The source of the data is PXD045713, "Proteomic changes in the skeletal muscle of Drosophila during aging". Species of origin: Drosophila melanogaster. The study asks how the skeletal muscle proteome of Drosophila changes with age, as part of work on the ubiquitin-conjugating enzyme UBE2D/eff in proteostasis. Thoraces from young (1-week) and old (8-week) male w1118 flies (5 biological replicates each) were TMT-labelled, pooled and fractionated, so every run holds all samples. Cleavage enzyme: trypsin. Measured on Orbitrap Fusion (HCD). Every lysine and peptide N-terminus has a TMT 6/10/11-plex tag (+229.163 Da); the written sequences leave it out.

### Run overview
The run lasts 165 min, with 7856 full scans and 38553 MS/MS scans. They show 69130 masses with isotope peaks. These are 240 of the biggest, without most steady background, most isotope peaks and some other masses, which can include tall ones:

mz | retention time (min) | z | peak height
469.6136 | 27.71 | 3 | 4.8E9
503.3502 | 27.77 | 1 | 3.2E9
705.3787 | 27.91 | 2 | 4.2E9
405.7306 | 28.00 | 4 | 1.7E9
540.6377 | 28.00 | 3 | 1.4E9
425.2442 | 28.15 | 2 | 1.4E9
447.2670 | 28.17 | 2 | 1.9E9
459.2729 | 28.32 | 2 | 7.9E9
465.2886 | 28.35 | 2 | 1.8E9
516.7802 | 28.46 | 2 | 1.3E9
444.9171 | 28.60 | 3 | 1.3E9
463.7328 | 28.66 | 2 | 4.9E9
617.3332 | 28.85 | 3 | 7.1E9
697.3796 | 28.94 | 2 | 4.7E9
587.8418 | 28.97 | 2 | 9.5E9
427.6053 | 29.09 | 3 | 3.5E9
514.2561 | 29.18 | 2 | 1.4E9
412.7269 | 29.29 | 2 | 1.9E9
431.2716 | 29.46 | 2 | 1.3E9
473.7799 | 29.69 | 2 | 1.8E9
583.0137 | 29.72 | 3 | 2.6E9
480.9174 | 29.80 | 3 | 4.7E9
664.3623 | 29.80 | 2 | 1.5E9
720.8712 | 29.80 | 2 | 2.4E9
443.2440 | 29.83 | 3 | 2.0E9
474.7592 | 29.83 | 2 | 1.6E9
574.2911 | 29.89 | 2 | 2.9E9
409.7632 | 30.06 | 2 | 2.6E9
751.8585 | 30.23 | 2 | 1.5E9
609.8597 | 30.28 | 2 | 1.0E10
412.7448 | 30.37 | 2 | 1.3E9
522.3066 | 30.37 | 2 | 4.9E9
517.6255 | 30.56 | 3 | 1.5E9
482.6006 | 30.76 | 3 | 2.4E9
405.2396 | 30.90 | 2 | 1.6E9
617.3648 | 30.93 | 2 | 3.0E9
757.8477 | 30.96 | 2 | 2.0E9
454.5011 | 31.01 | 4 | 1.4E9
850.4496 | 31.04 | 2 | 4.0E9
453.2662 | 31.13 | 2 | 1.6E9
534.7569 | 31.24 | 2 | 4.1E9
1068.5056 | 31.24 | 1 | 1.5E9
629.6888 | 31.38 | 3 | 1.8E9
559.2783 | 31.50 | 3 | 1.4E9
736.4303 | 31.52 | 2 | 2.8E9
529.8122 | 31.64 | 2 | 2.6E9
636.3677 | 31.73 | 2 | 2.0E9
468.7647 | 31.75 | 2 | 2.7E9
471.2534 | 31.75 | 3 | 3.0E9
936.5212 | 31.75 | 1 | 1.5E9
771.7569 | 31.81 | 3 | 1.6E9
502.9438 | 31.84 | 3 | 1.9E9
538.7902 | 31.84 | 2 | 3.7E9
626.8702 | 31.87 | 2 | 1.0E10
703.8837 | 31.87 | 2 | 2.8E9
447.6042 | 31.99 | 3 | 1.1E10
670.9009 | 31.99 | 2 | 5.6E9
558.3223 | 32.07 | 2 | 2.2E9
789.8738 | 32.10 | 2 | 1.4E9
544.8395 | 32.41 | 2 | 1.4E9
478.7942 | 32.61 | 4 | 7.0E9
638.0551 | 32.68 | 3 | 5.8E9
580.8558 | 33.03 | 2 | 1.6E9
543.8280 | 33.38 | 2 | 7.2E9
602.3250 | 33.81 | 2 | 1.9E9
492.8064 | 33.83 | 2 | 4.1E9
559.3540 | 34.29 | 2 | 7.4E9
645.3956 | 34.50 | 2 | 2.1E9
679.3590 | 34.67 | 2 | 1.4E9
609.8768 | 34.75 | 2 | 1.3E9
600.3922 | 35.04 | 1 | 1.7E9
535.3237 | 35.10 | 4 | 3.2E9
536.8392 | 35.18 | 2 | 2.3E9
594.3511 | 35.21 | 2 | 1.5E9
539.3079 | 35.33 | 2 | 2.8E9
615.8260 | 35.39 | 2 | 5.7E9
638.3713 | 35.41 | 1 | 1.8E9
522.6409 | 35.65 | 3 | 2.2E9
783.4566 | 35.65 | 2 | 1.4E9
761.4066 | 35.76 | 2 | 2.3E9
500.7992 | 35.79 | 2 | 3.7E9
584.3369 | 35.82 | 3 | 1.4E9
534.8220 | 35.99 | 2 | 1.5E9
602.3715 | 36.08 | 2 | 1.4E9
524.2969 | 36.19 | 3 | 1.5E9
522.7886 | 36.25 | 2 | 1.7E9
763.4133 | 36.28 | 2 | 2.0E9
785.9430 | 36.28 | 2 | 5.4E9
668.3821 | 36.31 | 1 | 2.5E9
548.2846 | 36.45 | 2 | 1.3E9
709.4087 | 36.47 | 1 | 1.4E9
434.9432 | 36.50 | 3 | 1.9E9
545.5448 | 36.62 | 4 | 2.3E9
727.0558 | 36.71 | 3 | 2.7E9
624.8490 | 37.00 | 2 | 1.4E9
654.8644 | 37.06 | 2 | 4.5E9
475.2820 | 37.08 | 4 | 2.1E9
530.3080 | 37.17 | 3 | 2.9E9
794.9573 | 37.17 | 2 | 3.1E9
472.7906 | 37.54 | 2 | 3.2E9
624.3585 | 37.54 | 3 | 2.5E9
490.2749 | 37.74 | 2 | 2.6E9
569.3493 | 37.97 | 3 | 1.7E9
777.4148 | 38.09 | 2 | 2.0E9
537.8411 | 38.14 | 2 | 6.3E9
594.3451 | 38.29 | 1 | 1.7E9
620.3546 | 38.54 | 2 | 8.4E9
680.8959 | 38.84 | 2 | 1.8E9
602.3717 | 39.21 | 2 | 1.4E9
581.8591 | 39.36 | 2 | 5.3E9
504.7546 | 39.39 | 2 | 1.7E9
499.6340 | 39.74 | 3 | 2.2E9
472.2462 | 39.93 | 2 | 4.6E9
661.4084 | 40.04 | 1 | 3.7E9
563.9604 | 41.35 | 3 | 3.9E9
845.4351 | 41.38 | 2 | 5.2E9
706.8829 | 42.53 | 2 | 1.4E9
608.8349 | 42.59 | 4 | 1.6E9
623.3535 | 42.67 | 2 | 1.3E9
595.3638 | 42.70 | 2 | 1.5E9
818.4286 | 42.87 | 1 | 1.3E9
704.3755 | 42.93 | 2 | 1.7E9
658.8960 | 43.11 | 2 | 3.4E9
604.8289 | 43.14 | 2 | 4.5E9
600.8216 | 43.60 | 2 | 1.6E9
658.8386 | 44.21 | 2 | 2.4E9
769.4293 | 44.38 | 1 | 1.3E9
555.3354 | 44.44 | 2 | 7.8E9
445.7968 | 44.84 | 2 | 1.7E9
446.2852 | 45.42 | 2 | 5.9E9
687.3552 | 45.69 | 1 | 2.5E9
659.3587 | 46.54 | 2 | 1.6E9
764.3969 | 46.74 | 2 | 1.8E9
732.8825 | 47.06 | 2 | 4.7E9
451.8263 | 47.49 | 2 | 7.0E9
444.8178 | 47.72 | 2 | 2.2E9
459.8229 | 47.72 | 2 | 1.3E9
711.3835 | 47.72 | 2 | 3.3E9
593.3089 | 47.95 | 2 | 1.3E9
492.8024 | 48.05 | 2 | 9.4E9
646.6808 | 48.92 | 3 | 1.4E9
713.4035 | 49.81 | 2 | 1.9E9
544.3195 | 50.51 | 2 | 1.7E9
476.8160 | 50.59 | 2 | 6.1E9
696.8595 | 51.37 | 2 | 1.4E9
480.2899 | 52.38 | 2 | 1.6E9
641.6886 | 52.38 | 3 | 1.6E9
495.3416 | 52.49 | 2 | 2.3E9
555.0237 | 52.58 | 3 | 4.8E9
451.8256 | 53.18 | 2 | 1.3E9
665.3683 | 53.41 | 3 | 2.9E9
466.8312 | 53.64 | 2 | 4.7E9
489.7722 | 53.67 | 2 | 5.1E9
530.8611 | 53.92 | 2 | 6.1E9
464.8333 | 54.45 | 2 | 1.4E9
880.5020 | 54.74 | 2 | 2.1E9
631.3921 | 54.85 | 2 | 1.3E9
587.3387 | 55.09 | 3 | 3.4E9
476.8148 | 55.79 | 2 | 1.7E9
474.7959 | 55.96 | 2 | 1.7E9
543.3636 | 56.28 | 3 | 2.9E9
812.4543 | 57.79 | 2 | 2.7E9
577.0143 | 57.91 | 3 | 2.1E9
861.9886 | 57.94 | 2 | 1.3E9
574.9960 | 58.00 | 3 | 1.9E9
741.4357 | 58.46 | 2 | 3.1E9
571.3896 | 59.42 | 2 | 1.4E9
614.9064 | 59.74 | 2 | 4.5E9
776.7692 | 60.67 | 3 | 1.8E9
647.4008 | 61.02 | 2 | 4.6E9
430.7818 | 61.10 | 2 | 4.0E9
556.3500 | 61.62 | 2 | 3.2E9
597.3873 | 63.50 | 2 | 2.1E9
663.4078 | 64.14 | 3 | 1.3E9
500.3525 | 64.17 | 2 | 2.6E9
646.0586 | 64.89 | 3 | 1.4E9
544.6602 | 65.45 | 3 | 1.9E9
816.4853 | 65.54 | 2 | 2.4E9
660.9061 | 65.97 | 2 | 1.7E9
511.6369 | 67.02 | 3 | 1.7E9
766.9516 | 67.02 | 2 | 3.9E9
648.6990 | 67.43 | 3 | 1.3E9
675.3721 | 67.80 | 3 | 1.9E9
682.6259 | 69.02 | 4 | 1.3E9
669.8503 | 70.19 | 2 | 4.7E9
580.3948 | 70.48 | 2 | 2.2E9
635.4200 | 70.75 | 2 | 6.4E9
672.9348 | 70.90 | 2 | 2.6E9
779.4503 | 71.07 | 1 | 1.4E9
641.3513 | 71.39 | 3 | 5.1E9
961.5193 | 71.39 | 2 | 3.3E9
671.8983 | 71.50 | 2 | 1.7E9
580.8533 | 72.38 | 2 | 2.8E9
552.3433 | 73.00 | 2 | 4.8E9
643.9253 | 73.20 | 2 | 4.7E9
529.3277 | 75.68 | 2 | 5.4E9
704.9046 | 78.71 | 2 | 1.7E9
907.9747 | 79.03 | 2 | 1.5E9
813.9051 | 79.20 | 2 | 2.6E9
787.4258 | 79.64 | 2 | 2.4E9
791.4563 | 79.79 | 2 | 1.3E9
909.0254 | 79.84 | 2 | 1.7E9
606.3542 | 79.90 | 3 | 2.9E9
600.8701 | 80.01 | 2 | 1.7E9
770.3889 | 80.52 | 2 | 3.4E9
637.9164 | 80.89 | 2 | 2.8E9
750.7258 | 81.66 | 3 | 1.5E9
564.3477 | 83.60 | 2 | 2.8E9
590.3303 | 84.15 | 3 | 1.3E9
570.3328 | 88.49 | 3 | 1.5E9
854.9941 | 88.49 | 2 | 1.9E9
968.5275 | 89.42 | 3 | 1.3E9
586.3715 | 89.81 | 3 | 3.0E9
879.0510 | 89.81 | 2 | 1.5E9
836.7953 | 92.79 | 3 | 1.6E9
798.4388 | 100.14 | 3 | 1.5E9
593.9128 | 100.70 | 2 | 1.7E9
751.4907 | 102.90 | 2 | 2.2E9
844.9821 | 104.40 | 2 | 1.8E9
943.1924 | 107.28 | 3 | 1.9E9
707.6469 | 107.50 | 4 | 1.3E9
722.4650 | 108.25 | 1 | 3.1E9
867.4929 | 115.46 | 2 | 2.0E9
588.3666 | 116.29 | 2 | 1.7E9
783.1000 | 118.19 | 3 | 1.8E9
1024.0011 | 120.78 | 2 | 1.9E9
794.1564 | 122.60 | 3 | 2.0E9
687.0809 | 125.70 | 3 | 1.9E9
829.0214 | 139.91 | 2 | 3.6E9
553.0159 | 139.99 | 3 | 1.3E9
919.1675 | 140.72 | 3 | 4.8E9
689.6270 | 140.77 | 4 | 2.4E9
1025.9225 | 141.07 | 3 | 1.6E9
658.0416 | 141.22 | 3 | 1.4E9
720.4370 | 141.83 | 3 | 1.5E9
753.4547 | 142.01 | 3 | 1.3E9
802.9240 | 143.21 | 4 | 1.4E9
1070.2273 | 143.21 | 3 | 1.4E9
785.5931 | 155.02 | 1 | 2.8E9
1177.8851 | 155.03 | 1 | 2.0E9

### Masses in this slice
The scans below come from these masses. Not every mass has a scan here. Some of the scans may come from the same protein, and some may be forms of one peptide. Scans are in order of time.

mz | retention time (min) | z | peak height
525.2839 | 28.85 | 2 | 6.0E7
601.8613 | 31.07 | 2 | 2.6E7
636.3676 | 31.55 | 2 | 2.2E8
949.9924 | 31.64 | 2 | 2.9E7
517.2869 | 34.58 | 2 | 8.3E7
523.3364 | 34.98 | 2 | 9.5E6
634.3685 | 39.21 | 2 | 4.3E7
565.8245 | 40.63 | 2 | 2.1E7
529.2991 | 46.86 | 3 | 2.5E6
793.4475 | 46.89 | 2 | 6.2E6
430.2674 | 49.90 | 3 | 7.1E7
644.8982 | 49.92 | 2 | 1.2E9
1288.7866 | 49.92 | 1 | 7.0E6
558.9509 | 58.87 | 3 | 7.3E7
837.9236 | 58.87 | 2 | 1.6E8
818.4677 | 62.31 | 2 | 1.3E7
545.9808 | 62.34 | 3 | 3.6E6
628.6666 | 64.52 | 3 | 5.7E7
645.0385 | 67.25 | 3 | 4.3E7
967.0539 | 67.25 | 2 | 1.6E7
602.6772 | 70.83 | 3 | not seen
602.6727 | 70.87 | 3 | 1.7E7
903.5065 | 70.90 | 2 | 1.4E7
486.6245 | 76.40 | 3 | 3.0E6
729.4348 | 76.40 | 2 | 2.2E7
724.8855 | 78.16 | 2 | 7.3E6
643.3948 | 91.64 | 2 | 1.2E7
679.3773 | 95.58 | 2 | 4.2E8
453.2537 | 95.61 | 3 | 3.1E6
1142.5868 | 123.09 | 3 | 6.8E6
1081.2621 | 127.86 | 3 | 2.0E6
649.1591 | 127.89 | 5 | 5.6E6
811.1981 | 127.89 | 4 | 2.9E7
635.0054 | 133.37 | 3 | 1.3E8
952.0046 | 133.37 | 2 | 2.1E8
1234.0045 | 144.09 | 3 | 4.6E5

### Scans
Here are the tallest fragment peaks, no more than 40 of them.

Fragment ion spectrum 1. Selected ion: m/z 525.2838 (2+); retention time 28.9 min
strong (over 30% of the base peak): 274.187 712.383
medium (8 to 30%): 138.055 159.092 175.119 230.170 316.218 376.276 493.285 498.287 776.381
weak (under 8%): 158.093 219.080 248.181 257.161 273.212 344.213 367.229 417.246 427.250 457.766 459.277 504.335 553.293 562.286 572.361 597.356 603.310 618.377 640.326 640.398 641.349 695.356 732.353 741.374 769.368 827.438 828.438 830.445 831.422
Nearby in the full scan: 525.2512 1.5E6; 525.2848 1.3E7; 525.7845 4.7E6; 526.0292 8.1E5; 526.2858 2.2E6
Explained peaks: y1 +R (175.119) | y2 +V (274.187) | b1 +N (344.213) | b3 +M(+15.99)A (562.286) | b5 +VD (776.381) | y1-17 (158.093) | y2-17 (257.161) | b2-64 (427.250) | b3-64 (498.287) | b4-64 (597.356) | b5-64 (712.383) | a1 (316.218) | parent-64^2+ (493.285) | M(+15.99)A internal (219.080) | tag ion (230.170)
Proposed peptide: NM(+15.99)AVDVR (98%)
From: NADPH--cytochrome P450 reductase (Cpr, Q27597)

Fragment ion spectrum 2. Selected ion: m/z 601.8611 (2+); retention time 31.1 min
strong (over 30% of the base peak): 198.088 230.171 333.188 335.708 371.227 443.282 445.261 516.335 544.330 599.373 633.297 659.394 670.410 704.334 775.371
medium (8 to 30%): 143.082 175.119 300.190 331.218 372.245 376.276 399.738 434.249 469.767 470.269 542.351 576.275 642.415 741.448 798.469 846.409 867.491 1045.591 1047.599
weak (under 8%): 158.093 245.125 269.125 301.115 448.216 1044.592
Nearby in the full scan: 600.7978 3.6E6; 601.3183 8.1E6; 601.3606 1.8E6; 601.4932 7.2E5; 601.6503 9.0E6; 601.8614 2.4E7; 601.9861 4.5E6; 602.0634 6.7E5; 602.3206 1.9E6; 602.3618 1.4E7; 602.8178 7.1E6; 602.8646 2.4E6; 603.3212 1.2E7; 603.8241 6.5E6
Explained peaks: y1 +K (376.276) | y4 +PGE (659.394) | b1 +T (331.218) | b2 +N (445.261) | b3 +V (544.330) | a3 (516.335) | tag ion (230.171)
Proposed peptide: TNVPGEK (95%)
From: Aminopeptidase (superdeath, Q7KRW4)
Probable co-eluting peptide: AAAVGAAGSAAAAGGADASR (3+), giving y1 (175.119) | y3 (333.188) | b2 (372.245) | b3 (443.282) | y4 (448.216) | b4 (542.351) | y6 (576.275) | b5 (599.373) | y7 (633.297) | b6 (670.410) | y8 (704.334) | b7 (741.448) | y9 (775.371) | b8 (798.469) | y10 (846.409)

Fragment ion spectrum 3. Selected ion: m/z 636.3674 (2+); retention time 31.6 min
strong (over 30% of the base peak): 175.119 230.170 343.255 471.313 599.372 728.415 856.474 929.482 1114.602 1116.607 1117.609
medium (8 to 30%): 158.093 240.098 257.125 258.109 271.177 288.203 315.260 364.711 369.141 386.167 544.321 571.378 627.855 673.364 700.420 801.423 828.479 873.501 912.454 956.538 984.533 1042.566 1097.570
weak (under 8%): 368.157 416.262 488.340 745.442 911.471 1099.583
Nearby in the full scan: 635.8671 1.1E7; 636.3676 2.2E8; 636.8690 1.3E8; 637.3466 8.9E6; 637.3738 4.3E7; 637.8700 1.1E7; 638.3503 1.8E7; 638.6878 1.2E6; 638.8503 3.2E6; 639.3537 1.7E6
Explained peaks: y1 +R (175.119) | y2 +L (288.203) | y3 +Q (416.262) | y4 +Q (544.321) | y5 +E (673.364) | y6 +Q (801.423) | y7 +Q (929.482) | b1 +L (343.255) | b2 +Q (471.313) | b3 +Q (599.372) | b4 +E (728.415) | b5 +Q (856.474) | b6 +Q (984.533) | y1-17 (158.093) | y2-17 (271.177) | y7-18 (911.471) | y7-17 (912.454) | a1 (315.260) | a3 (571.378) | a4 (700.420) | a5 (828.479) | a6 (956.538) | parent-17^2+ (627.855) | QE-18 internal (240.098) | QQ internal (257.125) | QE internal (258.109) | QQE-18 internal (368.157) | QQE internal (386.167) | tag ion (230.170)
Proposed peptide: LQQEQQLR (99%)
From: Crystallin, isoform A (Crys, Q9VKE2)

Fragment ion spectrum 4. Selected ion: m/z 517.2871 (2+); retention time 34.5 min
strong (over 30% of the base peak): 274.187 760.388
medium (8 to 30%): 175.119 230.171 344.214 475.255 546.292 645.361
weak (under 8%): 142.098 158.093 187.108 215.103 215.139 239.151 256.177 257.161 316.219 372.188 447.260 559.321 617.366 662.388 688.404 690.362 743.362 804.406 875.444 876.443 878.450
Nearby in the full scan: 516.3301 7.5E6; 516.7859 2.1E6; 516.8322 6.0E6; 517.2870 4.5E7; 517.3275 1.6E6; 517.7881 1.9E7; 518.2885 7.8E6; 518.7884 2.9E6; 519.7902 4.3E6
Relative to scan 1, the neutral mass is about 15.99 Da lighter. The peaks in common include scan 1's b1, y1 and y2. Moved by the same mass: that scan's b3 to 546.292, b5 to 760.388.
Explained peaks: y1 +R (175.119) | y2 +V (274.187) | y5 +AVD (559.321) | y6 +M (690.362) | b1 +N (344.214) | b2 +M (475.255) | b3 +A (546.292) | b4 +V (645.361) | b5 +D (760.388) | y1-17 (158.093) | y2-18 (256.177) | y2-17 (257.161) | y3-17 (372.188) | b5-17 (743.362) | a1 (316.219) | a2 (447.260) | a4 (617.366) | VD-28 internal (187.108) | VD internal (215.103) | tag ion (230.171)
Proposed peptide: NMAVDVR (99%)
From: NADPH--cytochrome P450 reductase (Cpr, Q27597)

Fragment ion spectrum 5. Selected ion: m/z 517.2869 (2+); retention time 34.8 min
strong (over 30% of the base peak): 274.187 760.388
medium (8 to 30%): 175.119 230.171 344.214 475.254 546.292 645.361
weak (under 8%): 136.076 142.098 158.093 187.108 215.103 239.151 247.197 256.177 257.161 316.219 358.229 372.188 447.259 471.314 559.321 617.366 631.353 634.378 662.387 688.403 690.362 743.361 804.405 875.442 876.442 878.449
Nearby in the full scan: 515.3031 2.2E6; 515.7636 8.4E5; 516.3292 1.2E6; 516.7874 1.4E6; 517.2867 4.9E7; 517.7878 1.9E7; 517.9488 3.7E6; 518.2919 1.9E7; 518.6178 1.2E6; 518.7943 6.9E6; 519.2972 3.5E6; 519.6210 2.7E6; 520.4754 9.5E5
The same precursor as scan 4 and at about the same time. Recurring here: that scan's b2, b3, b4, b5, y1, y2, y5 and y6.
Explained peaks: y1 +R (175.119) | y2 +V (274.187) | y5 +AVD (559.321) | y6 +M (690.362) | b1 +N (344.214) | b2 +M (475.254) | b3 +A (546.292) | b4 +V (645.361) | b5 +D (760.388) | y1-17 (158.093) | y2-18 (256.177) | y2-17 (257.161) | y3-17 (372.188) | b5-17 (743.361) | a1 (316.219) | a2 (447.259) | a4 (617.366) | VD-28 internal (187.108) | VD internal (215.103) | tag ion (230.171)
Proposed peptide: NMAVDVR (99%)
From: NADPH--cytochrome P450 reductase (Cpr, Q27597)

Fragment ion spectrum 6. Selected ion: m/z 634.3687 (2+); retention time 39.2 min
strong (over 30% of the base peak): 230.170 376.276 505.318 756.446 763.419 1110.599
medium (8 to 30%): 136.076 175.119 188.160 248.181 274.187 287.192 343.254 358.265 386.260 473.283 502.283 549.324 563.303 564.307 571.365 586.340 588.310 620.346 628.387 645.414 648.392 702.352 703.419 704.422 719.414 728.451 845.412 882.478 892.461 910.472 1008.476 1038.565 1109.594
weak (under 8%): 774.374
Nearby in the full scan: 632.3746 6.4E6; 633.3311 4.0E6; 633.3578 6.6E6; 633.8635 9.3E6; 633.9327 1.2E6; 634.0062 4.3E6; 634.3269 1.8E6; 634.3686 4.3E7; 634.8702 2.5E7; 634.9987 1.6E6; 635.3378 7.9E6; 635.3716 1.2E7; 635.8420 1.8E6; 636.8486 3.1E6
Explained peaks: y1 +K (376.276) | y2 +E (505.318) | y3 +D (620.346) | y4 +V (719.414) | y5 +Y (882.478) | b1 +G (287.192) | b2 +V (386.260) | b3 +Y (549.324) | b4 +V (648.392) | b5 +D (763.419) | b6 +E (892.461) | a2 (358.265) | imm Y (136.076) | tag ion (230.170)
Proposed peptide: GVYVDEK (99%)
From: Probable cytochrome P450 6d5 (Cyp6d5, Q9VFP1)

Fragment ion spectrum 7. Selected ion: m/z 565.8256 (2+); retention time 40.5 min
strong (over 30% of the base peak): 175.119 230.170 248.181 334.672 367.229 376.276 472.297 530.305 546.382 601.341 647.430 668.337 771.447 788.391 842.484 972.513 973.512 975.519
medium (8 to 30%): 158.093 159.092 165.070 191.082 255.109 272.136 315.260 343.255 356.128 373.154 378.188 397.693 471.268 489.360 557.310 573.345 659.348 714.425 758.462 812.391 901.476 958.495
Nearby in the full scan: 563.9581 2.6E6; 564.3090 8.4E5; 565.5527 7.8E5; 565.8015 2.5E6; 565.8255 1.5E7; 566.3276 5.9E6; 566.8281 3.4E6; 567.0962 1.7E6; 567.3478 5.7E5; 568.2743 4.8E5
Explained peaks: y1 +R (175.119) | y5 (530.305) | y6 +E (659.348) | y7 +E (788.391) | b1 +L (343.255) | b2 +E (472.297) | b3 +E (601.341) | b4 +L (714.425) | b5 +G (771.447) | b6 +A (842.484) | y1-17 (158.093) | y2-17 (272.136) | a1 (315.260) | a3 (573.345) | parent-17^2+ (557.310) | tag ion (230.170)
Proposed peptide: LEELGANR (90%)
From: NADPH--cytochrome P450 reductase (Cpr, Q27597)

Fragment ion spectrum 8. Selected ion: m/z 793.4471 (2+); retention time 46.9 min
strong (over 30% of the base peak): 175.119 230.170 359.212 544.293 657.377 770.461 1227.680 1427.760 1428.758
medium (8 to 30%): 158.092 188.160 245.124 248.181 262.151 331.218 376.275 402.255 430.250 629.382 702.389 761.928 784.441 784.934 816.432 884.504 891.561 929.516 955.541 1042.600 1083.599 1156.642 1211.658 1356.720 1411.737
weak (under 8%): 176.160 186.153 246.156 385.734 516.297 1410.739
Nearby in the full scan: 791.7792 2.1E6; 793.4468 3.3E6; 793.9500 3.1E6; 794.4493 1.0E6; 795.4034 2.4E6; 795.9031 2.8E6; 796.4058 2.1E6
Explained peaks: y1 +R (175.119) | y2 +S (262.151) | y6 (702.389) | y7 +N (816.432) | y8 +I (929.516) | y9 +L (1042.600) | y10 +N (1156.642) | y11 +A (1227.680) | b1 +E (359.212) | b2 +A (430.250) | b3 +N (544.293) | b4 +L (657.377) | b5 +I (770.461) | b6 +N (884.504) | b7 +A (955.541) | b8 +Q (1083.599) | b9 +Q (1211.658) | y1-17 (158.092) | y2-17 (245.124) | a1 (331.218) | a2 (402.255) | a3 (516.297) | a4 (629.382) | parent-18^2+ (784.441) | parent-17^2+ (784.934) | tag ion (230.170)
Proposed peptide: EANLINAQQISR (99%)
From: receptor protein-tyrosine kinase (Eph, Q9V4E5)

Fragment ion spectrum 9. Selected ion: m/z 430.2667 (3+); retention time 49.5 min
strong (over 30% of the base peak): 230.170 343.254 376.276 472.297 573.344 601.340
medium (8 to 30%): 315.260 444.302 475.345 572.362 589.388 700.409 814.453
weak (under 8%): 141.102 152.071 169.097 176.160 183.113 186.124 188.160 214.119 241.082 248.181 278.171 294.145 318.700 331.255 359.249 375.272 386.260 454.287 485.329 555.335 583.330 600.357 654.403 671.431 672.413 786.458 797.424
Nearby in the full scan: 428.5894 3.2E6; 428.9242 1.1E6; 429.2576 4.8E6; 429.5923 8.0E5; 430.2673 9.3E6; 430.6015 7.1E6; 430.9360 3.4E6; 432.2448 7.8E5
Explained peaks: y1 +K (376.276) | y2 +V (475.345) | y3 +N (589.388) | b1 +I (343.254) | b2 +E (472.297) | b3 +E (601.340) | b4 +V (700.409) | b5 +N (814.453) | y1-17 (359.249) | y3-17 (572.362) | y4-17 (671.431) | b2-18 (454.287) | b3-18 (583.330) | b5-17 (797.424) | a1 (315.260) | a2 (444.302) | a3 (573.344) | a4 (672.413) | a5 (786.458) | VN-28 internal (186.124) | VN internal (214.119) | tag ion (230.170)
Proposed peptide: IEEVNVK (99%)
From: Hulk, isoform F (hlk, E1JGY6)

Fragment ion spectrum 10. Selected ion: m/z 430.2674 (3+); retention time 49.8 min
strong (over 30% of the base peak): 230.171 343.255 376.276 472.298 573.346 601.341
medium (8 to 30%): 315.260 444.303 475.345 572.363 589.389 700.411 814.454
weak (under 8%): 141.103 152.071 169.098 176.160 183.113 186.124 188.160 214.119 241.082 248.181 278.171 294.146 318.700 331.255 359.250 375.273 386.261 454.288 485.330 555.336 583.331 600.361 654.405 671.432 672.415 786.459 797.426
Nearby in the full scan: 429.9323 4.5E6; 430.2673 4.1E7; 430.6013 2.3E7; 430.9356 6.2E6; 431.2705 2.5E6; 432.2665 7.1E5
The same precursor as scan 9 and at about the same time. The peaks in common include scan 9's b1, b2, b3, b4, b5, y1, y2 and y3.
Explained peaks: y1 +K (376.276) | y2 +V (475.345) | y3 +N (589.389) | b1 +I (343.255) | b2 +E (472.298) | b3 +E (601.341) | b4 +V (700.411) | b5 +N (814.454) | y1-17 (359.250) | y3-17 (572.363) | y4-17 (671.432) | b2-18 (454.288) | b3-18 (583.331) | b5-17 (797.426) | a1 (315.260) | a2 (444.303) | a3 (573.346) | a4 (672.415) | a5 (786.459) | VN-28 internal (186.124) | VN internal (214.119) | tag ion (230.171)
Proposed peptide: IEEVNVK (99%)
From: Hulk, isoform F (hlk, E1JGY6)

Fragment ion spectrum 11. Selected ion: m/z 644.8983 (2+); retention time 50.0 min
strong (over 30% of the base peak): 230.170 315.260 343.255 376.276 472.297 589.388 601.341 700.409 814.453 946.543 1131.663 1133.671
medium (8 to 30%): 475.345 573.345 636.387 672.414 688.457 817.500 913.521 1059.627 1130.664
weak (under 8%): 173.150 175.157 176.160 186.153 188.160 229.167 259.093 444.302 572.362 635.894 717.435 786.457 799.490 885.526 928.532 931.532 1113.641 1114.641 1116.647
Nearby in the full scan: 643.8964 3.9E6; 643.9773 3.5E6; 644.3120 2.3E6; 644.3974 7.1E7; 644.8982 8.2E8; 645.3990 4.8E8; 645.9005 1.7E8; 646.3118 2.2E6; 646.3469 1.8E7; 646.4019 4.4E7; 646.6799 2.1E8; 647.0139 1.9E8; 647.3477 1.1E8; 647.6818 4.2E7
Same neutral mass as scan 10, in a different charge state and at about the same time. Shared peaks include that scan's b1, b2, b3, b4, b5, y1, y2 and y3.
Explained peaks: y1 +K (376.276) | y2 +V (475.345) | y3 +N (589.388) | y4 +V (688.457) | y5 +E (817.500) | y6 +E (946.543) | b1 +I (343.255) | b2 +E (472.297) | b3 +E (601.341) | b4 +V (700.409) | b5 +N (814.453) | b6 +V (913.521) | y3-17 (572.362) | y5-18 (799.490) | y6-18 (928.532) | a1 (315.260) | a2 (444.302) | a3 (573.345) | a4 (672.414) | a5 (786.457) | a6 (885.526) | parent-18^2+ (635.894) | parent-17^2+ (636.387) | EE internal (259.093) | tag ion (230.170)
Proposed peptide: IEEVNVK (99%)
From: Hulk, isoform F (hlk, E1JGY6)

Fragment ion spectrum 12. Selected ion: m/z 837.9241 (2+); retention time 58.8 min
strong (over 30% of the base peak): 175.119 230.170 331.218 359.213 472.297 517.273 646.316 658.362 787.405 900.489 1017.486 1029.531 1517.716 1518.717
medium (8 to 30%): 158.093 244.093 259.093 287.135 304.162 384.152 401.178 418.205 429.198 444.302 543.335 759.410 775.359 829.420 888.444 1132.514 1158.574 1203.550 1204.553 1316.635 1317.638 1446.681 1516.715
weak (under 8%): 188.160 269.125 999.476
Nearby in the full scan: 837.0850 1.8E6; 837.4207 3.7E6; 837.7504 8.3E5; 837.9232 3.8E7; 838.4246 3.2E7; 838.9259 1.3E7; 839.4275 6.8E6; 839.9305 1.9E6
Explained peaks: y1 +R (175.119) | y2 +E (304.162) | y3 +N (418.205) | y4 +V (517.273) | y5 +E (646.316) | y6 +E (775.359) | y7 +I (888.444) | y8 +E (1017.486) | y9 +D (1132.514) | y10 +A (1203.550) | y11 +L (1316.635) | b1 +E (359.213) | b2 +L (472.297) | b3 +A (543.335) | b4 +D (658.362) | b5 +E (787.405) | b6 +I (900.489) | b7 +E (1029.531) | b8 +E (1158.574) | y1-17 (158.093) | y2-17 (287.135) | y3-17 (401.178) | y8-18 (999.476) | a1 (331.218) | a2 (444.302) | a5 (759.410) | NE internal (244.093) | EE internal (259.093) | LADE internal (429.198) | tag ion (230.170) | y10 iso1 (1204.553) | y11 iso1 (1317.638)
Proposed peptide: ELADEIEEVNER (99%)
From: Hulk, isoform F (hlk, E1JGY6)

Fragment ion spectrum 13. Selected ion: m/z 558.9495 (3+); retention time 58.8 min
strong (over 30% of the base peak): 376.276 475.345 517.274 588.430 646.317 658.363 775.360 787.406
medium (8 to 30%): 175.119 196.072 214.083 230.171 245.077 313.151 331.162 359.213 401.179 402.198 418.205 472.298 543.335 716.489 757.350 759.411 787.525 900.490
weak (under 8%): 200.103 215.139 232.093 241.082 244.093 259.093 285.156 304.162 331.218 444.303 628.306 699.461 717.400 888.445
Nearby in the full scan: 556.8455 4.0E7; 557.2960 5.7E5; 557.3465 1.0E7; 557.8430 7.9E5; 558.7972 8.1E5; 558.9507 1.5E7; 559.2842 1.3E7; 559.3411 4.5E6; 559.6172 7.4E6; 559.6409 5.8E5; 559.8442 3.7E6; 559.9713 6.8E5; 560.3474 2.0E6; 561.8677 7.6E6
Same neutral mass as scan 12, at another charge and at about the same time. Recurring here: that scan's b6, y1, y2, y3, y4, y5, y6 and y7.
Explained peaks: y1 +R (175.119) | y2 +E (304.162) | y3 +N (418.205) | y4 +V (517.274) | y5 +E (646.317) | y6 +E (775.360) | y7 +I (888.445) | b1 +E (359.213) | b2 +L (472.298) | b3 +A (543.335) | b4 +D (658.363) | b5 +E (787.406) | b6 +I (900.490) | y3-17 (401.179) | y5-18 (628.306) | y6-18 (757.350) | a1 (331.218) | a2 (444.303) | a5 (759.411) | EE-18 internal (241.082) | NE internal (244.093) | DE internal (245.077) | EE internal (259.093) | tag ion (230.171)
Proposed peptide: ELADEIEEVNER (99%)
From: Hulk, isoform F (hlk, E1JGY6)

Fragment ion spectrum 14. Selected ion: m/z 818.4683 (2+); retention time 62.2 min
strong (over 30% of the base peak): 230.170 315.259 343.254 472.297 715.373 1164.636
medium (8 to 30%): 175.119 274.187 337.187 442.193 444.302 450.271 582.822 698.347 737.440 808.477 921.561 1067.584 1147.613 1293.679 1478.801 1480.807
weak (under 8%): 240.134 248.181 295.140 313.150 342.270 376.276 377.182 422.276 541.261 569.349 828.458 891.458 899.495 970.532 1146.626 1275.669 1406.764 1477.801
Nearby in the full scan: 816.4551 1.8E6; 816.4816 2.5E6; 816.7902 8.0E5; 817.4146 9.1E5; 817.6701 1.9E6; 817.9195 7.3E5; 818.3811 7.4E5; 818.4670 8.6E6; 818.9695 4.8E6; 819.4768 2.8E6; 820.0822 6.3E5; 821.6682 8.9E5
Explained peaks: y1 +R (175.119) | y2 +V (274.187) | y6 (715.373) | y7 +I (828.458) | y8 +A (899.495) | y9 +A (970.532) | y10 +P (1067.584) | y11 +P (1164.636) | y11^2+ (582.822) | y12 +E (1293.679) | b1 +I (343.254) | b2 +E (472.297) | b3 +P (569.349) | b5 +PA (737.440) | b6 +A (808.477) | b7 +I (921.561) | y6-17 (698.347) | y11-18 (1146.626) | y11-17 (1147.613) | y12-18 (1275.669) | a1 (315.259) | a2 (444.302) | PAA internal (240.134) | PSQ-18 internal (295.140) | PSQ internal (313.150) | PPAA internal (337.187) | PSQE internal (442.193) | PPAAI internal (450.271) | PSQEV internal (541.261) | tag ion (230.170)
Proposed peptide: IEPPAAIPSQEVR (99%)
From: Anion exchange protein (Ndae1, Q8IPI3)

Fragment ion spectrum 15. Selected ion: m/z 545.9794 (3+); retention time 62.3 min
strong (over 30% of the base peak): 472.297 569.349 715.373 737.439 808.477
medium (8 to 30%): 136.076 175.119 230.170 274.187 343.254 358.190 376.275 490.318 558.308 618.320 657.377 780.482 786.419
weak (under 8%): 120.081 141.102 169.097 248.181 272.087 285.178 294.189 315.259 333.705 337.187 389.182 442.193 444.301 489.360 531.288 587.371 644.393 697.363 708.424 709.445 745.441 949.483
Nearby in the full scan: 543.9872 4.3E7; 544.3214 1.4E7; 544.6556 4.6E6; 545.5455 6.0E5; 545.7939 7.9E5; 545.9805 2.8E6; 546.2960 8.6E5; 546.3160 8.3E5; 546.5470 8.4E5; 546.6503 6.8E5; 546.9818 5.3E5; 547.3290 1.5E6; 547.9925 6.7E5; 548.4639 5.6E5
Same neutral mass as scan 14, at another charge and at about the same time. Shared peaks include that scan's b1, b2, b3, b5, b6, y1, y2 and y6.
Explained peaks: y1 +R (175.119) | y2 +V (274.187) | y4 +QE (531.288) | y5 +S (618.320) | y6 +P (715.373) | y6^2+ (358.190) | b1 +I (343.254) | b2 +E (472.297) | b3 +P (569.349) | b5 +PA (737.439) | b6 +A (808.477) | y6-18 (697.363) | a1 (315.259) | a2 (444.301) | a5 (709.445) | a6 (780.482) | PA-28 internal (141.102) | PA internal (169.097) | PPAA internal (337.187) | PSQE internal (442.193) | tag ion (230.170)
Proposed peptide: IEPPAAIPSQEVR (99%)
From: Anion exchange protein (Ndae1, Q8IPI3)

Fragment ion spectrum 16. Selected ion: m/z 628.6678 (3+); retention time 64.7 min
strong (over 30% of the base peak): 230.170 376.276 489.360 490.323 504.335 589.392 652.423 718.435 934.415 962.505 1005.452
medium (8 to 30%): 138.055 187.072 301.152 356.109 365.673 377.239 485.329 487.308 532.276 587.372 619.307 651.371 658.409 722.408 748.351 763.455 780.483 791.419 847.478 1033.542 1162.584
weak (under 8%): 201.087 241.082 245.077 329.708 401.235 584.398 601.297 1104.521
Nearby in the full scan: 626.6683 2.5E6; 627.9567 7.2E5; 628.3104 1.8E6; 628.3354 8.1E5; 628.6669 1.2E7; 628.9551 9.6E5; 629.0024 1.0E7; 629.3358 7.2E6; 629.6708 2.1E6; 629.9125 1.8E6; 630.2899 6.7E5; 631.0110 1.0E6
Explained peaks: y1 +K (376.276) | y2 +I (489.360) | y3 +Y (652.423) | y4 +Q (780.483) | b2 +GN (401.235) | b3 +M (532.276) | b4 +S (619.307) | b5 +E (748.351) | b7 +AD (934.415) | b8 +A (1005.452) | b9 +V (1104.521) | y4-17 (763.455) | b4-18 (601.297) | tag ion (230.170)
Proposed peptide: GNMSEADAVQYIK (99%)
From: NADPH--cytochrome P450 reductase (Cpr, Q27597)
Probable co-eluting peptide: FIVEEDAEAM(+15.99)QK (3+), giving b2 (490.323) | y2 (504.335) | b3 (589.392) | y3 (651.371) | b4 (718.435) | y4 (722.408) | b5 (847.478) | b6 (962.505) | b7 (1033.542) | b8 (1162.584)

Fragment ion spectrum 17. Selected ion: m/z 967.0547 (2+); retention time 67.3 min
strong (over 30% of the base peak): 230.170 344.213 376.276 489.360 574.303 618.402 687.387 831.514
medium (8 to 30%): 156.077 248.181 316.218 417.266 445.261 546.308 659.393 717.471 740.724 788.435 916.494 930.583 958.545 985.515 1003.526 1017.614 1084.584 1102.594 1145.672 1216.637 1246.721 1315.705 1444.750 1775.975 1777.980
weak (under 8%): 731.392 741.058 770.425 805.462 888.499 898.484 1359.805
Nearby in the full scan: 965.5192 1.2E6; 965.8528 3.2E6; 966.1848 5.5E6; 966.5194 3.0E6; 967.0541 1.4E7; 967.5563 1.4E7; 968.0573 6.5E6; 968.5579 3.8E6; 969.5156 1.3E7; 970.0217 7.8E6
Explained peaks: y1 +K (376.276) | y2 +L (489.360) | y3 +E (618.402) | y4 +V (717.471) | y5 +N (831.514) | y6 +V (930.583) | y7 +S (1017.614) | y8 +Q (1145.672) | y9 +T (1246.721) | y10 +I (1359.805) | b1 +N (344.213) | b2 +T (445.261) | b3 +E (574.303) | b4 +I (687.387) | b5 +T (788.435) | b6 +Q (916.494) | b7 +S (1003.526) | b8 +V (1102.594) | b9 +N (1216.637) | b10 +V (1315.705) | b11 +E (1444.750) | b5-18 (770.425) | b6-18 (898.484) | b7-18 (985.515) | b8-18 (1084.584) | a1 (316.218) | a2 (417.266) | a3 (546.308) | a4 (659.393) | a6 (888.499) | parent-17^2+ (958.545) | tag ion (230.170)
Proposed peptide: NTEITQSVNVELK (99%)
From: Dorsal-related immunity factor, isoform C (Dif, E1JHK2)

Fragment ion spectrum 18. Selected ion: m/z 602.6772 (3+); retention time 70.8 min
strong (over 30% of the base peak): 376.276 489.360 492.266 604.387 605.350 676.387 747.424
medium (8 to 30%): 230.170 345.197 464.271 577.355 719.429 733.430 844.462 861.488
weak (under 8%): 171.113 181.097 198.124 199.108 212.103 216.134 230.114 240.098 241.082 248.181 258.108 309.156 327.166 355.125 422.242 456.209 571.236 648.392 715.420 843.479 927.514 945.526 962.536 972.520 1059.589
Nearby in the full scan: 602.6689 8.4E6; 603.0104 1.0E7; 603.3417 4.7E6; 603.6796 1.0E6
Explained peaks: y1 +K (376.276) | y2 +I (489.360) | y3 +D (604.387) | y4 +E (733.430) | y5 +Q (861.488) | y6 +T (962.536) | y7 +P (1059.589) | b1 +D (345.197) | b2 +F (492.266) | b3 +I (605.350) | b4 +A (676.387) | b5 +A (747.424) | b7 +PT (945.526) | y4-18 (715.420) | y5-18 (843.479) | y5-18^2+ (422.242) | b7-18 (927.514) | a2 (464.271) | a3 (577.355) | a4 (648.392) | a5 (719.429) | PT-28 internal (171.113) | PT-18 internal (181.097) | PT internal (199.108) | TQ-18 internal (212.103) | TQ internal (230.114) | QE-18 internal (240.098) | QE internal (258.108) | PTQ-18 internal (309.156) | PTQ internal (327.166) | PTQE internal (456.209) | PTQED internal (571.236) | tag ion (230.170)
Proposed peptide: DFIAAPTQEDIK (90%)
From: Neutral ceramidase (CDase, Q9VA70)

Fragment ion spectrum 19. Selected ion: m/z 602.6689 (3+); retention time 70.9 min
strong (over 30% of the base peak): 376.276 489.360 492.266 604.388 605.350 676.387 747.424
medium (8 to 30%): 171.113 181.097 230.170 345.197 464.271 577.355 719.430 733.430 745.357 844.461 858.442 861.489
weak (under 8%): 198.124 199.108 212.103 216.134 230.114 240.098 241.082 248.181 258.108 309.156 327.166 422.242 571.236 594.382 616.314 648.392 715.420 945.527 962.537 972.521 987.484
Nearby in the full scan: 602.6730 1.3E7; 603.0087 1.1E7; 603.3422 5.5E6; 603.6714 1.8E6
Same precursor as scan 18 and at about the same time. Shared peaks include scan 18's b5, b7, y1, y2, y3, y4, y5 and y6.
Explained peaks: y1 +K (376.276) | y2 +I (489.360) | y3 +D (604.388) | y4 +E (733.430) | y5 +Q (861.489) | y6 +T (962.537) | b1 +D (345.197) | b2 +F (492.266) | b3 +I (605.350) | b4 +A (676.387) | b5 +A (747.424) | b7 +PT (945.527) | y4-18 (715.420) | y5-18^2+ (422.242) | a2 (464.271) | a3 (577.355) | a4 (648.392) | a5 (719.430) | PT-28 internal (171.113) | PT-18 internal (181.097) | PT internal (199.108) | TQ-18 internal (212.103) | TQ internal (230.114) | QE-18 internal (240.098) | QE internal (258.108) | PTQ-18 internal (309.156) | PTQ internal (327.166) | PTQED internal (571.236) | tag ion (230.170)
Proposed peptide: DFIAAPTQEDIK (90%)
From: Neutral ceramidase (CDase, Q9VA70)

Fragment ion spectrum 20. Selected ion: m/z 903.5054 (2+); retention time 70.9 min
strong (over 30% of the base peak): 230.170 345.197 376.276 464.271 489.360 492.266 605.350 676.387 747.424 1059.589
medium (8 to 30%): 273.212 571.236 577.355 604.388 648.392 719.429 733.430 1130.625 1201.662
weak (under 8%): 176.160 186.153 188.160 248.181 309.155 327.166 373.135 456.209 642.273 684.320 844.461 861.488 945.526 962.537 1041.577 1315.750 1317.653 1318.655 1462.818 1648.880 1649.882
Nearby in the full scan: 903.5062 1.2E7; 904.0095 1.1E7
The same neutral mass as scan 19, at another charge and at about the same time. Shared peaks include scan 19's b5, b7, y1, y2, y3, y4, y5 and y6.
Explained peaks: y1 +K (376.276) | y2 +I (489.360) | y3 +D (604.388) | y4 +E (733.430) | y5 +Q (861.488) | y6 +T (962.537) | y7 +P (1059.589) | y8 +A (1130.625) | y9 +A (1201.662) | b1 +D (345.197) | b2 +F (492.266) | b3 +I (605.350) | b4 +A (676.387) | b5 +A (747.424) | b7 +PT (945.526) | b10 +QED (1317.653) | y7-18 (1041.577) | a2 (464.271) | a3 (577.355) | a4 (648.392) | a5 (719.429) | PTQ-18 internal (309.155) | PTQ internal (327.166) | QED internal (373.135) | PTQE internal (456.209) | PTQED internal (571.236) | PTQEDI internal (684.320) | tag ion (230.170) | b10 iso1 (1318.655)
Proposed peptide: DFIAAPTQEDIK (99%)
From: Neutral ceramidase (CDase, Q9VA70)

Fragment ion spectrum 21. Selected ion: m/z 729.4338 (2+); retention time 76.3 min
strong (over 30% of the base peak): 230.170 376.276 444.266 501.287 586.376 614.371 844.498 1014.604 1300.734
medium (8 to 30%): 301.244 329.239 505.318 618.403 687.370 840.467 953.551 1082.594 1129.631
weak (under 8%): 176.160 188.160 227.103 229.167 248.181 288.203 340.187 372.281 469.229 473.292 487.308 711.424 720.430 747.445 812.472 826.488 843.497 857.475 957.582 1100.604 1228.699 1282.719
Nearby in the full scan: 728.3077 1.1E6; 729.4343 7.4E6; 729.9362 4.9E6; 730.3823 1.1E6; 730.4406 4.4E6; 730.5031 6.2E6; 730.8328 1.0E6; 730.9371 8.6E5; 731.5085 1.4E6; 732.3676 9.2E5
Explained peaks: y1 +K (376.276) | y2 +E (505.318) | y3 +L (618.403) | y4 +E (747.445) | y5 +P (844.498) | y6 +L (957.582) | y7 +G (1014.604) | y8 +D (1129.631) | b1 +V (329.239) | b2 +D (444.266) | b3 +G (501.287) | b4 +L (614.371) | b5 +P (711.424) | b6 +E (840.467) | b7 +L (953.551) | b8 +E (1082.594) | y2-18 (487.308) | y5-18 (826.488) | a1 (301.244) | a3 (473.292) | a4 (586.376) | a6 (812.472) | parent-18^2+ (720.430) | PE internal (227.103) | LPE internal (340.187) | PELE internal (469.229) | tag ion (230.170)
Proposed peptide: VDGLPELEK (99%)
From: Serpin 38F, isoform A (Spn38F, Q9VII7)

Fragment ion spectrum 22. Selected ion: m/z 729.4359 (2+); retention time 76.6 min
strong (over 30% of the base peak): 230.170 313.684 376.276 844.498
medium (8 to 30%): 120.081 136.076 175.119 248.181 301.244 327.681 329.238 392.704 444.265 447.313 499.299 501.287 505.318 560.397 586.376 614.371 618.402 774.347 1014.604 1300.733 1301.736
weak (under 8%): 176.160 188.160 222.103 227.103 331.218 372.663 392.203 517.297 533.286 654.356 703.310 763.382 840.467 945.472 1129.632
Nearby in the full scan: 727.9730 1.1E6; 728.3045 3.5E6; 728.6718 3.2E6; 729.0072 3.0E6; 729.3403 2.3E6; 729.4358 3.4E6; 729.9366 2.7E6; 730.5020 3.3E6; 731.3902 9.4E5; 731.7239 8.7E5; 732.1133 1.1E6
The same precursor as scan 21 and at about the same time. The peaks in common include scan 21's b4, b6, y1, y2, y3, y5, y7 and y8.
Explained peaks: y1 +K (376.276) | y2 +E (505.318) | y3 +L (618.402) | y5 +PE (844.498) | y7 +GL (1014.604) | y8 +D (1129.632) | b1 +V (329.238) | b2 +D (444.265) | b3 +G (501.287) | b4 +L (614.371) | b6 +PE (840.467) | a1 (301.244) | a4 (586.376) | tag ion (230.170)
Proposed peptide: VDGLPELEK (99%)
From: Serpin 38F, isoform A (Spn38F, Q9VII7)

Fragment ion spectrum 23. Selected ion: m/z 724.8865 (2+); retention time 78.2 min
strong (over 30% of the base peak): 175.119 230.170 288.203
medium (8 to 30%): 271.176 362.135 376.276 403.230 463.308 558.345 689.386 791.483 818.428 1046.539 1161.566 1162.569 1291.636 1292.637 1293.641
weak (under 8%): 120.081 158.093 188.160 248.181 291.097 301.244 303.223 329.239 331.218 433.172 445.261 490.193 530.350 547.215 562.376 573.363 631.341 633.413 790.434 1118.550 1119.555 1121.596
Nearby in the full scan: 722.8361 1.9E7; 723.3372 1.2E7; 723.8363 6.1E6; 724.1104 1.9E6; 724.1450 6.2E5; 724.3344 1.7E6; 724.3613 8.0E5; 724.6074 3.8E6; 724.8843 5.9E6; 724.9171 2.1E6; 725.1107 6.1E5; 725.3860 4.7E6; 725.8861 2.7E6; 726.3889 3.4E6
Explained peaks: y1 +R (175.119) | y2 +L (288.203) | y3 +D (403.230) | y5 +LD (631.341) | y10 (1118.550) | b1 +T (331.218) | b3 +GG (445.261) | b4 +L (558.345) | b5 +M (689.386) | b6 +E (818.428) | b8 +LD (1046.539) | b9 +D (1161.566) | y1-17 (158.093) | y2-17 (271.176) | a1 (303.223) | a4 (530.350) | a6 (790.434) | tag ion (230.170) | y10 iso1 (1119.555) | b9 iso1 (1162.569)
Proposed peptide: TGGLMELDDLR (99%)
From: Vacuolar-sorting protein SNF8 (lsn, Q9VD72)

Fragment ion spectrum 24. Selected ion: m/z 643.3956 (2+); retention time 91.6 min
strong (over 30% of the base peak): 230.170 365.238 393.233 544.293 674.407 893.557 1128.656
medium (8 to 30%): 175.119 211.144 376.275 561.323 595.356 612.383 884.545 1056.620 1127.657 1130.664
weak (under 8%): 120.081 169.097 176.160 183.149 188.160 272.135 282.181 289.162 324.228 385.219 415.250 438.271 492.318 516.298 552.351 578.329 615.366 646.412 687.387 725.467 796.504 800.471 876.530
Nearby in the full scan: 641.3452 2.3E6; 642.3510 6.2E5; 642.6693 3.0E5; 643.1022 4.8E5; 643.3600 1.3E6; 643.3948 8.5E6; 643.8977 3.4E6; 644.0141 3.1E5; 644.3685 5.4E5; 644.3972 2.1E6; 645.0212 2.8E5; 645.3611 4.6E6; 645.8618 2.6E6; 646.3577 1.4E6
Explained peaks: y1 +R (175.119) | y2 +N (289.162) | y5 +PLL (612.383) | y6 +L (725.467) | y7 +A (796.504) | y8 +P (893.557) | b1 +Y (393.233) | b3 +PA (561.323) | b4 +L (674.407) | b6 +PL (884.545) | y2-17 (272.135) | y3-17 (385.219) | y5-17 (595.356) | y8-17 (876.530) | a1 (365.238) | a4 (646.412) | PA internal (169.097) | LP-28 internal (183.149) | LP internal (211.144) | PAL internal (282.181) | LPL internal (324.228) | PLLN internal (438.271) | PALPL internal (492.318) | tag ion (230.170)
Proposed peptide: YPALPLLNR (99%)
From: Probable cytochrome P450 6d5 (Cyp6d5, Q9VFP1)

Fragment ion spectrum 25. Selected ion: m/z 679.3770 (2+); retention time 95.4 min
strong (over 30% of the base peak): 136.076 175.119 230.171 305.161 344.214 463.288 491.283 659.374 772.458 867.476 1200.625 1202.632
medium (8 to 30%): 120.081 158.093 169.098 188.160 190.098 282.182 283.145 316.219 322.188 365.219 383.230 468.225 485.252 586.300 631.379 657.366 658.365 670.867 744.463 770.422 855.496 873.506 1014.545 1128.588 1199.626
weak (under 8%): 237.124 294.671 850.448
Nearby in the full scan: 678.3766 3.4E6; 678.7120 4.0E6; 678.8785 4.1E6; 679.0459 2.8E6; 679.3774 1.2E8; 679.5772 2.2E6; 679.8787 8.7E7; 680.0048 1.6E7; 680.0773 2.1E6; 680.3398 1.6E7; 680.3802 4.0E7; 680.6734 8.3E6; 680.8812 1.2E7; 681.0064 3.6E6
Explained peaks: y1 +R (175.119) | y2 +F (322.188) | y3 +Y (485.252) | y4 +T (586.300) | y6 +AL (770.422) | y7 +P (867.476) | y8 +F (1014.545) | b1 +N (344.214) | b2 +F (491.283) | b4 +PA (659.374) | b5 +L (772.458) | b6 +T (873.506) | y1-17 (158.093) | y2-17 (305.161) | y3-17 (468.225) | y7-17 (850.448) | b6-18 (855.496) | a1 (316.219) | a2 (463.288) | a4 (631.379) | a5 (744.463) | parent-17^2+ (670.867) | PA internal (169.098) | PAL internal (282.182) | PALT internal (383.230) | imm F (120.081) | imm Y (136.076) | tag ion (230.171)
Proposed peptide: NFPALTYFR (99%)
From: Hulk, isoform F (hlk, E1JGY6)

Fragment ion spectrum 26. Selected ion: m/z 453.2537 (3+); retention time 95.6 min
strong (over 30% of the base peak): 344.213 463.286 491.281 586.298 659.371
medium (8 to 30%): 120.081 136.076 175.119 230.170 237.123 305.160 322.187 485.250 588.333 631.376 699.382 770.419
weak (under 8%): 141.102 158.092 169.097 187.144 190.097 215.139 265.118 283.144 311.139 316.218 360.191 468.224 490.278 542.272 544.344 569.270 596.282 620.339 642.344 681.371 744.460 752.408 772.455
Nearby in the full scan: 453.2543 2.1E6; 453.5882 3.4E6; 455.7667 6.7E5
Same neutral mass as scan 25, in a different charge state and at about the same time. The peaks in common include scan 25's b2, b4, b5, y1, y2, y3, y4 and y6.
Explained peaks: y1 +R (175.119) | y2 +F (322.187) | y3 +Y (485.250) | y4 +T (586.298) | y5 +L (699.382) | y6 +A (770.419) | b1 +N (344.213) | b2 +F (491.281) | b3 +P (588.333) | b4 +A (659.371) | b5 +L (772.455) | y1-17 (158.092) | y2-17 (305.160) | y3-17 (468.224) | y4-17 (569.270) | y5-18 (681.371) | y6-18 (752.408) | b4-17 (642.344) | a1 (316.218) | a2 (463.286) | a4 (631.376) | a5 (744.460) | PA-28 internal (141.102) | PA internal (169.097) | LT-28 internal (187.144) | LT internal (215.139) | TY-28 internal (237.123) | TY internal (265.118) | YF-28 internal (283.144) | YF internal (311.139) | imm F (120.081) | imm Y (136.076) | tag ion (230.170)
Proposed peptide: NFPALTYFR (99%)
From: Hulk, isoform F (hlk, E1JGY6)

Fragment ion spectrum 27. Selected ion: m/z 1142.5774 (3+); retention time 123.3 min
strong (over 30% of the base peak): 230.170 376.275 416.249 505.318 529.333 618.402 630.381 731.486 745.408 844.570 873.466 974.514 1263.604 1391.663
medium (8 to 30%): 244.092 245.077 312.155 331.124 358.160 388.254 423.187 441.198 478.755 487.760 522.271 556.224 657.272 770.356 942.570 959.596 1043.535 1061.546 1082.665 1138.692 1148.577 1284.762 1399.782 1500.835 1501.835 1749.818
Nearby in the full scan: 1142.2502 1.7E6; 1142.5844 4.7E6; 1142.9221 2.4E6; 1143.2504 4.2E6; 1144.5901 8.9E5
Explained peaks: y1 +K (376.275) | y2 +E (505.318) | y3 +I (618.402) | y4 +I (731.486) | y5 +L (844.570) | y6 +D (959.596) | b1 +W (416.249) | b2 +L (529.333) | b3 +T (630.381) | b4 +D (745.408) | b5 +Q (873.466) | b6 +T (974.514) | b7 +S (1061.546) | b8 +S (1148.577) | b9 +D (1263.604) | b10 +Q (1391.663) | y6-17 (942.570) | y9-64 (1284.762) | y10-64 (1399.782) | y11-64 (1500.835) | b7-18 (1043.535) | a1 (388.254) | DQ internal (244.092) | ED internal (245.077) | SDQ internal (331.124) | IED internal (358.160) | tag ion (230.170) | y11-64 iso1 (1501.835)
Proposed peptide: WLTDQTSSDQIEDITDEM(+15.99)LDLIIEK (99%)
From: Hulk, isoform F (hlk, E1JGY6)

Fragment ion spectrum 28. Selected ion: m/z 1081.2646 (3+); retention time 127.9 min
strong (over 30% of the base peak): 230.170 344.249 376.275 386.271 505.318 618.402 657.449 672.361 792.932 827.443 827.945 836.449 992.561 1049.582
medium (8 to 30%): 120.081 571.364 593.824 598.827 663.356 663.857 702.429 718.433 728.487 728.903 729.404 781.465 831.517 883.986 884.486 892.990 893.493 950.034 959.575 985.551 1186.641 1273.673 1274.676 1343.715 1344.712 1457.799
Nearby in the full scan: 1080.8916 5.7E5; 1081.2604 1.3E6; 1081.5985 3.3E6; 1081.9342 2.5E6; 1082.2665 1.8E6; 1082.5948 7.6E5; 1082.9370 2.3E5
Explained peaks: y1 +K (376.275) | y2 +E (505.318) | y3 +L (618.402) | y4 +Y (781.465) | y6 +PN (992.561) | y7 +G (1049.582) | y8 +H (1186.641) | y8^2+ (593.824) | y9 +S (1273.673) | y10 +A (1344.712) | y11 +I (1457.799) | y11^2+ (729.404) | y14^2+ +QSL (893.493) | y15^2+ +L (950.034) | b1 +R (386.271) | b9^2+ (598.827) | b10 +F (1343.715) | b10^2+ (672.361) | b11^2+ +L (728.903) | b12^2+ +Q (792.932) | b13^2+ +S (836.449) | b14^2+ +L (892.990) | b10-18^2+ (663.356) | b13-18^2+ (827.443) | b14-18^2+ (883.986) | imm F (120.081) | tag ion (230.170) | b10-18^2+ iso1 (663.857) | b13-18^2+ iso1 (827.945) | b14-18^2+ iso1 (884.486) | y9 iso1 (1274.676)
Proposed peptide: RPPVEETASFLQSLIASHGPNYLEK (99%)
From: Uncharacterized protein, isoform C (CG11625, A0A0B4KGY8)

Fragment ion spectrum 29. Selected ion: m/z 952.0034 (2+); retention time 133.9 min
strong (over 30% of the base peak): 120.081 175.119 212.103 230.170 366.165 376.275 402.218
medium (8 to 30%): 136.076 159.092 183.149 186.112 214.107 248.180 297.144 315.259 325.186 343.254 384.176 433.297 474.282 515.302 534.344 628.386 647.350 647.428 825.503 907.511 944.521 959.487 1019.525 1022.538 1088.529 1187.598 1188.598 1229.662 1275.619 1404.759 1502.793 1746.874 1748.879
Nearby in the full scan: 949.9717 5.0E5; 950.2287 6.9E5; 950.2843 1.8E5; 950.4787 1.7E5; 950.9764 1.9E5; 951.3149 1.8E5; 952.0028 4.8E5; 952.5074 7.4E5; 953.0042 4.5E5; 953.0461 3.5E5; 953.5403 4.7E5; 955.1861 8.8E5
Explained peaks: y1 +R (175.119) | y3 +WL (474.282) | y7 (944.521) | y9 +ED (1188.598) | y10 +S (1275.619) | b2 +GD (402.218) | b3 +L (515.302) | b4 +L (628.386) | b7 +SED (959.487) | b8 +E (1088.529) | b9 +V (1187.598) | imm W (159.092) | tag ion (230.170)
Proposed peptide: GDLLSEDEVLEWLR (99%)
From: Hulk, isoform F (hlk, E1JGY6)

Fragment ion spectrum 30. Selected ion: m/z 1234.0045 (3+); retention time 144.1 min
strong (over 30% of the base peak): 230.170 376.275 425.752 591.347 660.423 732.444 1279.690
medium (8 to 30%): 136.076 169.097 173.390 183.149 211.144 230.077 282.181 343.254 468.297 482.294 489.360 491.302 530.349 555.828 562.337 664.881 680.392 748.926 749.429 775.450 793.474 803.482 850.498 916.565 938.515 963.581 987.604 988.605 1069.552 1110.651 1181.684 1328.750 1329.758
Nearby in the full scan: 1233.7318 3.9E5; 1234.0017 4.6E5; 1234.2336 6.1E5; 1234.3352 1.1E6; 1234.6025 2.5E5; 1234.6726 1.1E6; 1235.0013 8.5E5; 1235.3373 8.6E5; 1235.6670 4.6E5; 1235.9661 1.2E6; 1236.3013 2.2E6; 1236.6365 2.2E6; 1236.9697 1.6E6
Explained peaks: y1 +K (376.275) | y2 +L (489.360) | y4 +GN (660.423) | y5 +D (775.450) | y6 +Y (938.515) | y7 +M (1069.552) | y9 +PI (1279.690) | b1 +L (343.254) | b4 +AHE (680.392) | b5 +I (793.474) | b6 +G (850.498) | b6^2+ (425.752) | b7 +I (963.581) | b7^2+ (482.294) | b8 +F (1110.651) | b8^2+ (555.828) | b9 +A (1181.684) | b9^2+ (591.347) | b10 +F (1328.750) | b10^2+ (664.881) | b12^2+ +PA (748.926) | PA internal (169.097) | PI-28 internal (183.149) | PI internal (211.144) | PAL internal (282.181) | imm Y (136.076) | tag ion (230.170) | b12^2+ iso1 (749.429) | b10 iso1 (1329.758)
Proposed peptide: LAHEIGIFAFPALVYYETGVPIMYDGNLK (99%)
From: a variant or close relative of Hulk, isoform F (hlk, E1JGY6)

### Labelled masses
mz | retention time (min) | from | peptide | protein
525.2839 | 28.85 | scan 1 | NM(+15.99)AVDVR | Cpr
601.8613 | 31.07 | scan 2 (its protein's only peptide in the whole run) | TNVPGEK | superdeath (rests on one peptide)
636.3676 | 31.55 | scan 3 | LQQEQQLR | Crys
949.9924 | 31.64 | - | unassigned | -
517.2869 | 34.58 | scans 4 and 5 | NMAVDVR | Cpr
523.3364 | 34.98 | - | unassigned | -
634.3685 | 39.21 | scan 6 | GVYVDEK | Cyp6d5
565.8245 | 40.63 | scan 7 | LEELGANR | Cpr
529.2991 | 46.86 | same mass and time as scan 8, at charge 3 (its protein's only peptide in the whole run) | EANLINAQQISR | Eph (rests on one peptide)
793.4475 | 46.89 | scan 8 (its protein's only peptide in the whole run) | EANLINAQQISR | Eph (rests on one peptide)
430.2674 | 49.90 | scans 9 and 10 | IEEVNVK | hlk
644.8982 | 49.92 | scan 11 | IEEVNVK | hlk
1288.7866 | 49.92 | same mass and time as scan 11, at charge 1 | IEEVNVK | hlk
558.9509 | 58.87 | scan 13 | ELADEIEEVNER | hlk
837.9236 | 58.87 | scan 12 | ELADEIEEVNER | hlk
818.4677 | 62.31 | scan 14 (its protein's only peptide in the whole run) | IEPPAAIPSQEVR | Ndae1 (rests on one peptide)
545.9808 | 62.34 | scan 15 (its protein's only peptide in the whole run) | IEPPAAIPSQEVR | Ndae1 (rests on one peptide)
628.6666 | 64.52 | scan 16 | GNMSEADAVQYIK | Cpr
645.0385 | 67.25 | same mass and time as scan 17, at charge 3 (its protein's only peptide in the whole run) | NTEITQSVNVELK | Dif (rests on one peptide)
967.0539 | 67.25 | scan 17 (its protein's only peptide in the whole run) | NTEITQSVNVELK | Dif (rests on one peptide)
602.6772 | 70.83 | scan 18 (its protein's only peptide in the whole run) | DFIAAPTQEDIK | CDase (rests on one peptide)
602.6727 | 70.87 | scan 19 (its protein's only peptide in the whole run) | DFIAAPTQEDIK | CDase (rests on one peptide)
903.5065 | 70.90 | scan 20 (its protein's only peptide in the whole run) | DFIAAPTQEDIK | CDase (rests on one peptide)
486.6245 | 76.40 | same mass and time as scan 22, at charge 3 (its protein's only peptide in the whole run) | VDGLPELEK | Spn38F (rests on one peptide)
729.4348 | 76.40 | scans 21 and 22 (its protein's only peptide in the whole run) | VDGLPELEK | Spn38F (rests on one peptide)
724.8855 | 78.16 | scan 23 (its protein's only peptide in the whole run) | TGGLMELDDLR | lsn (rests on one peptide)
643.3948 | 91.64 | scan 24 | YPALPLLNR | Cyp6d5
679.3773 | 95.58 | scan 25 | NFPALTYFR | hlk
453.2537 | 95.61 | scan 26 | NFPALTYFR | hlk
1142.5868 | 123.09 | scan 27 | WLTDQTSSDQIEDITDEM(+15.99)LDLIIEK | hlk
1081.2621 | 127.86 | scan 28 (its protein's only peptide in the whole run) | RPPVEETASFLQSLIASHGPNYLEK | Uncharacterized protein, isoform C (A0A0B4KGY8) (rests on one peptide)
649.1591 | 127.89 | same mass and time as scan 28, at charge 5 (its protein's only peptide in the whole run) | RPPVEETASFLQSLIASHGPNYLEK | Uncharacterized protein, isoform C (A0A0B4KGY8) (rests on one peptide)
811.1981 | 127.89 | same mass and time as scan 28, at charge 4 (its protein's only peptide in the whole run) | RPPVEETASFLQSLIASHGPNYLEK | Uncharacterized protein, isoform C (A0A0B4KGY8) (rests on one peptide)
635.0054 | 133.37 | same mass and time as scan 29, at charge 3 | GDLLSEDEVLEWLR | hlk
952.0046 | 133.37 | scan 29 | GDLLSEDEVLEWLR | hlk
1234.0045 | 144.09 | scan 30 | LAHEIGIFAFPALVYYETGVPIMYDGNLK | a variant or close relative of hlk

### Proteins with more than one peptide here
- Scans 1, 4, 5, 7 and 16: 3 peptides of NADPH--cytochrome P450 reductase (Cpr, Q27597). These scans cover residues 196-203, 636-642 and 653-665 of its 679 residues.
- Scans 6 and 24: 2 peptides of Probable cytochrome P450 6d5 (Cyp6d5, Q9VFP1). These scans cover residues 101-107 and 377-385 of its 508 residues.
- Scans 9, 10, 11, 12, 13, 25, 26, 27, 29 and 30: 6 peptides of Hulk, isoform F (hlk, E1JGY6) or of its close relatives.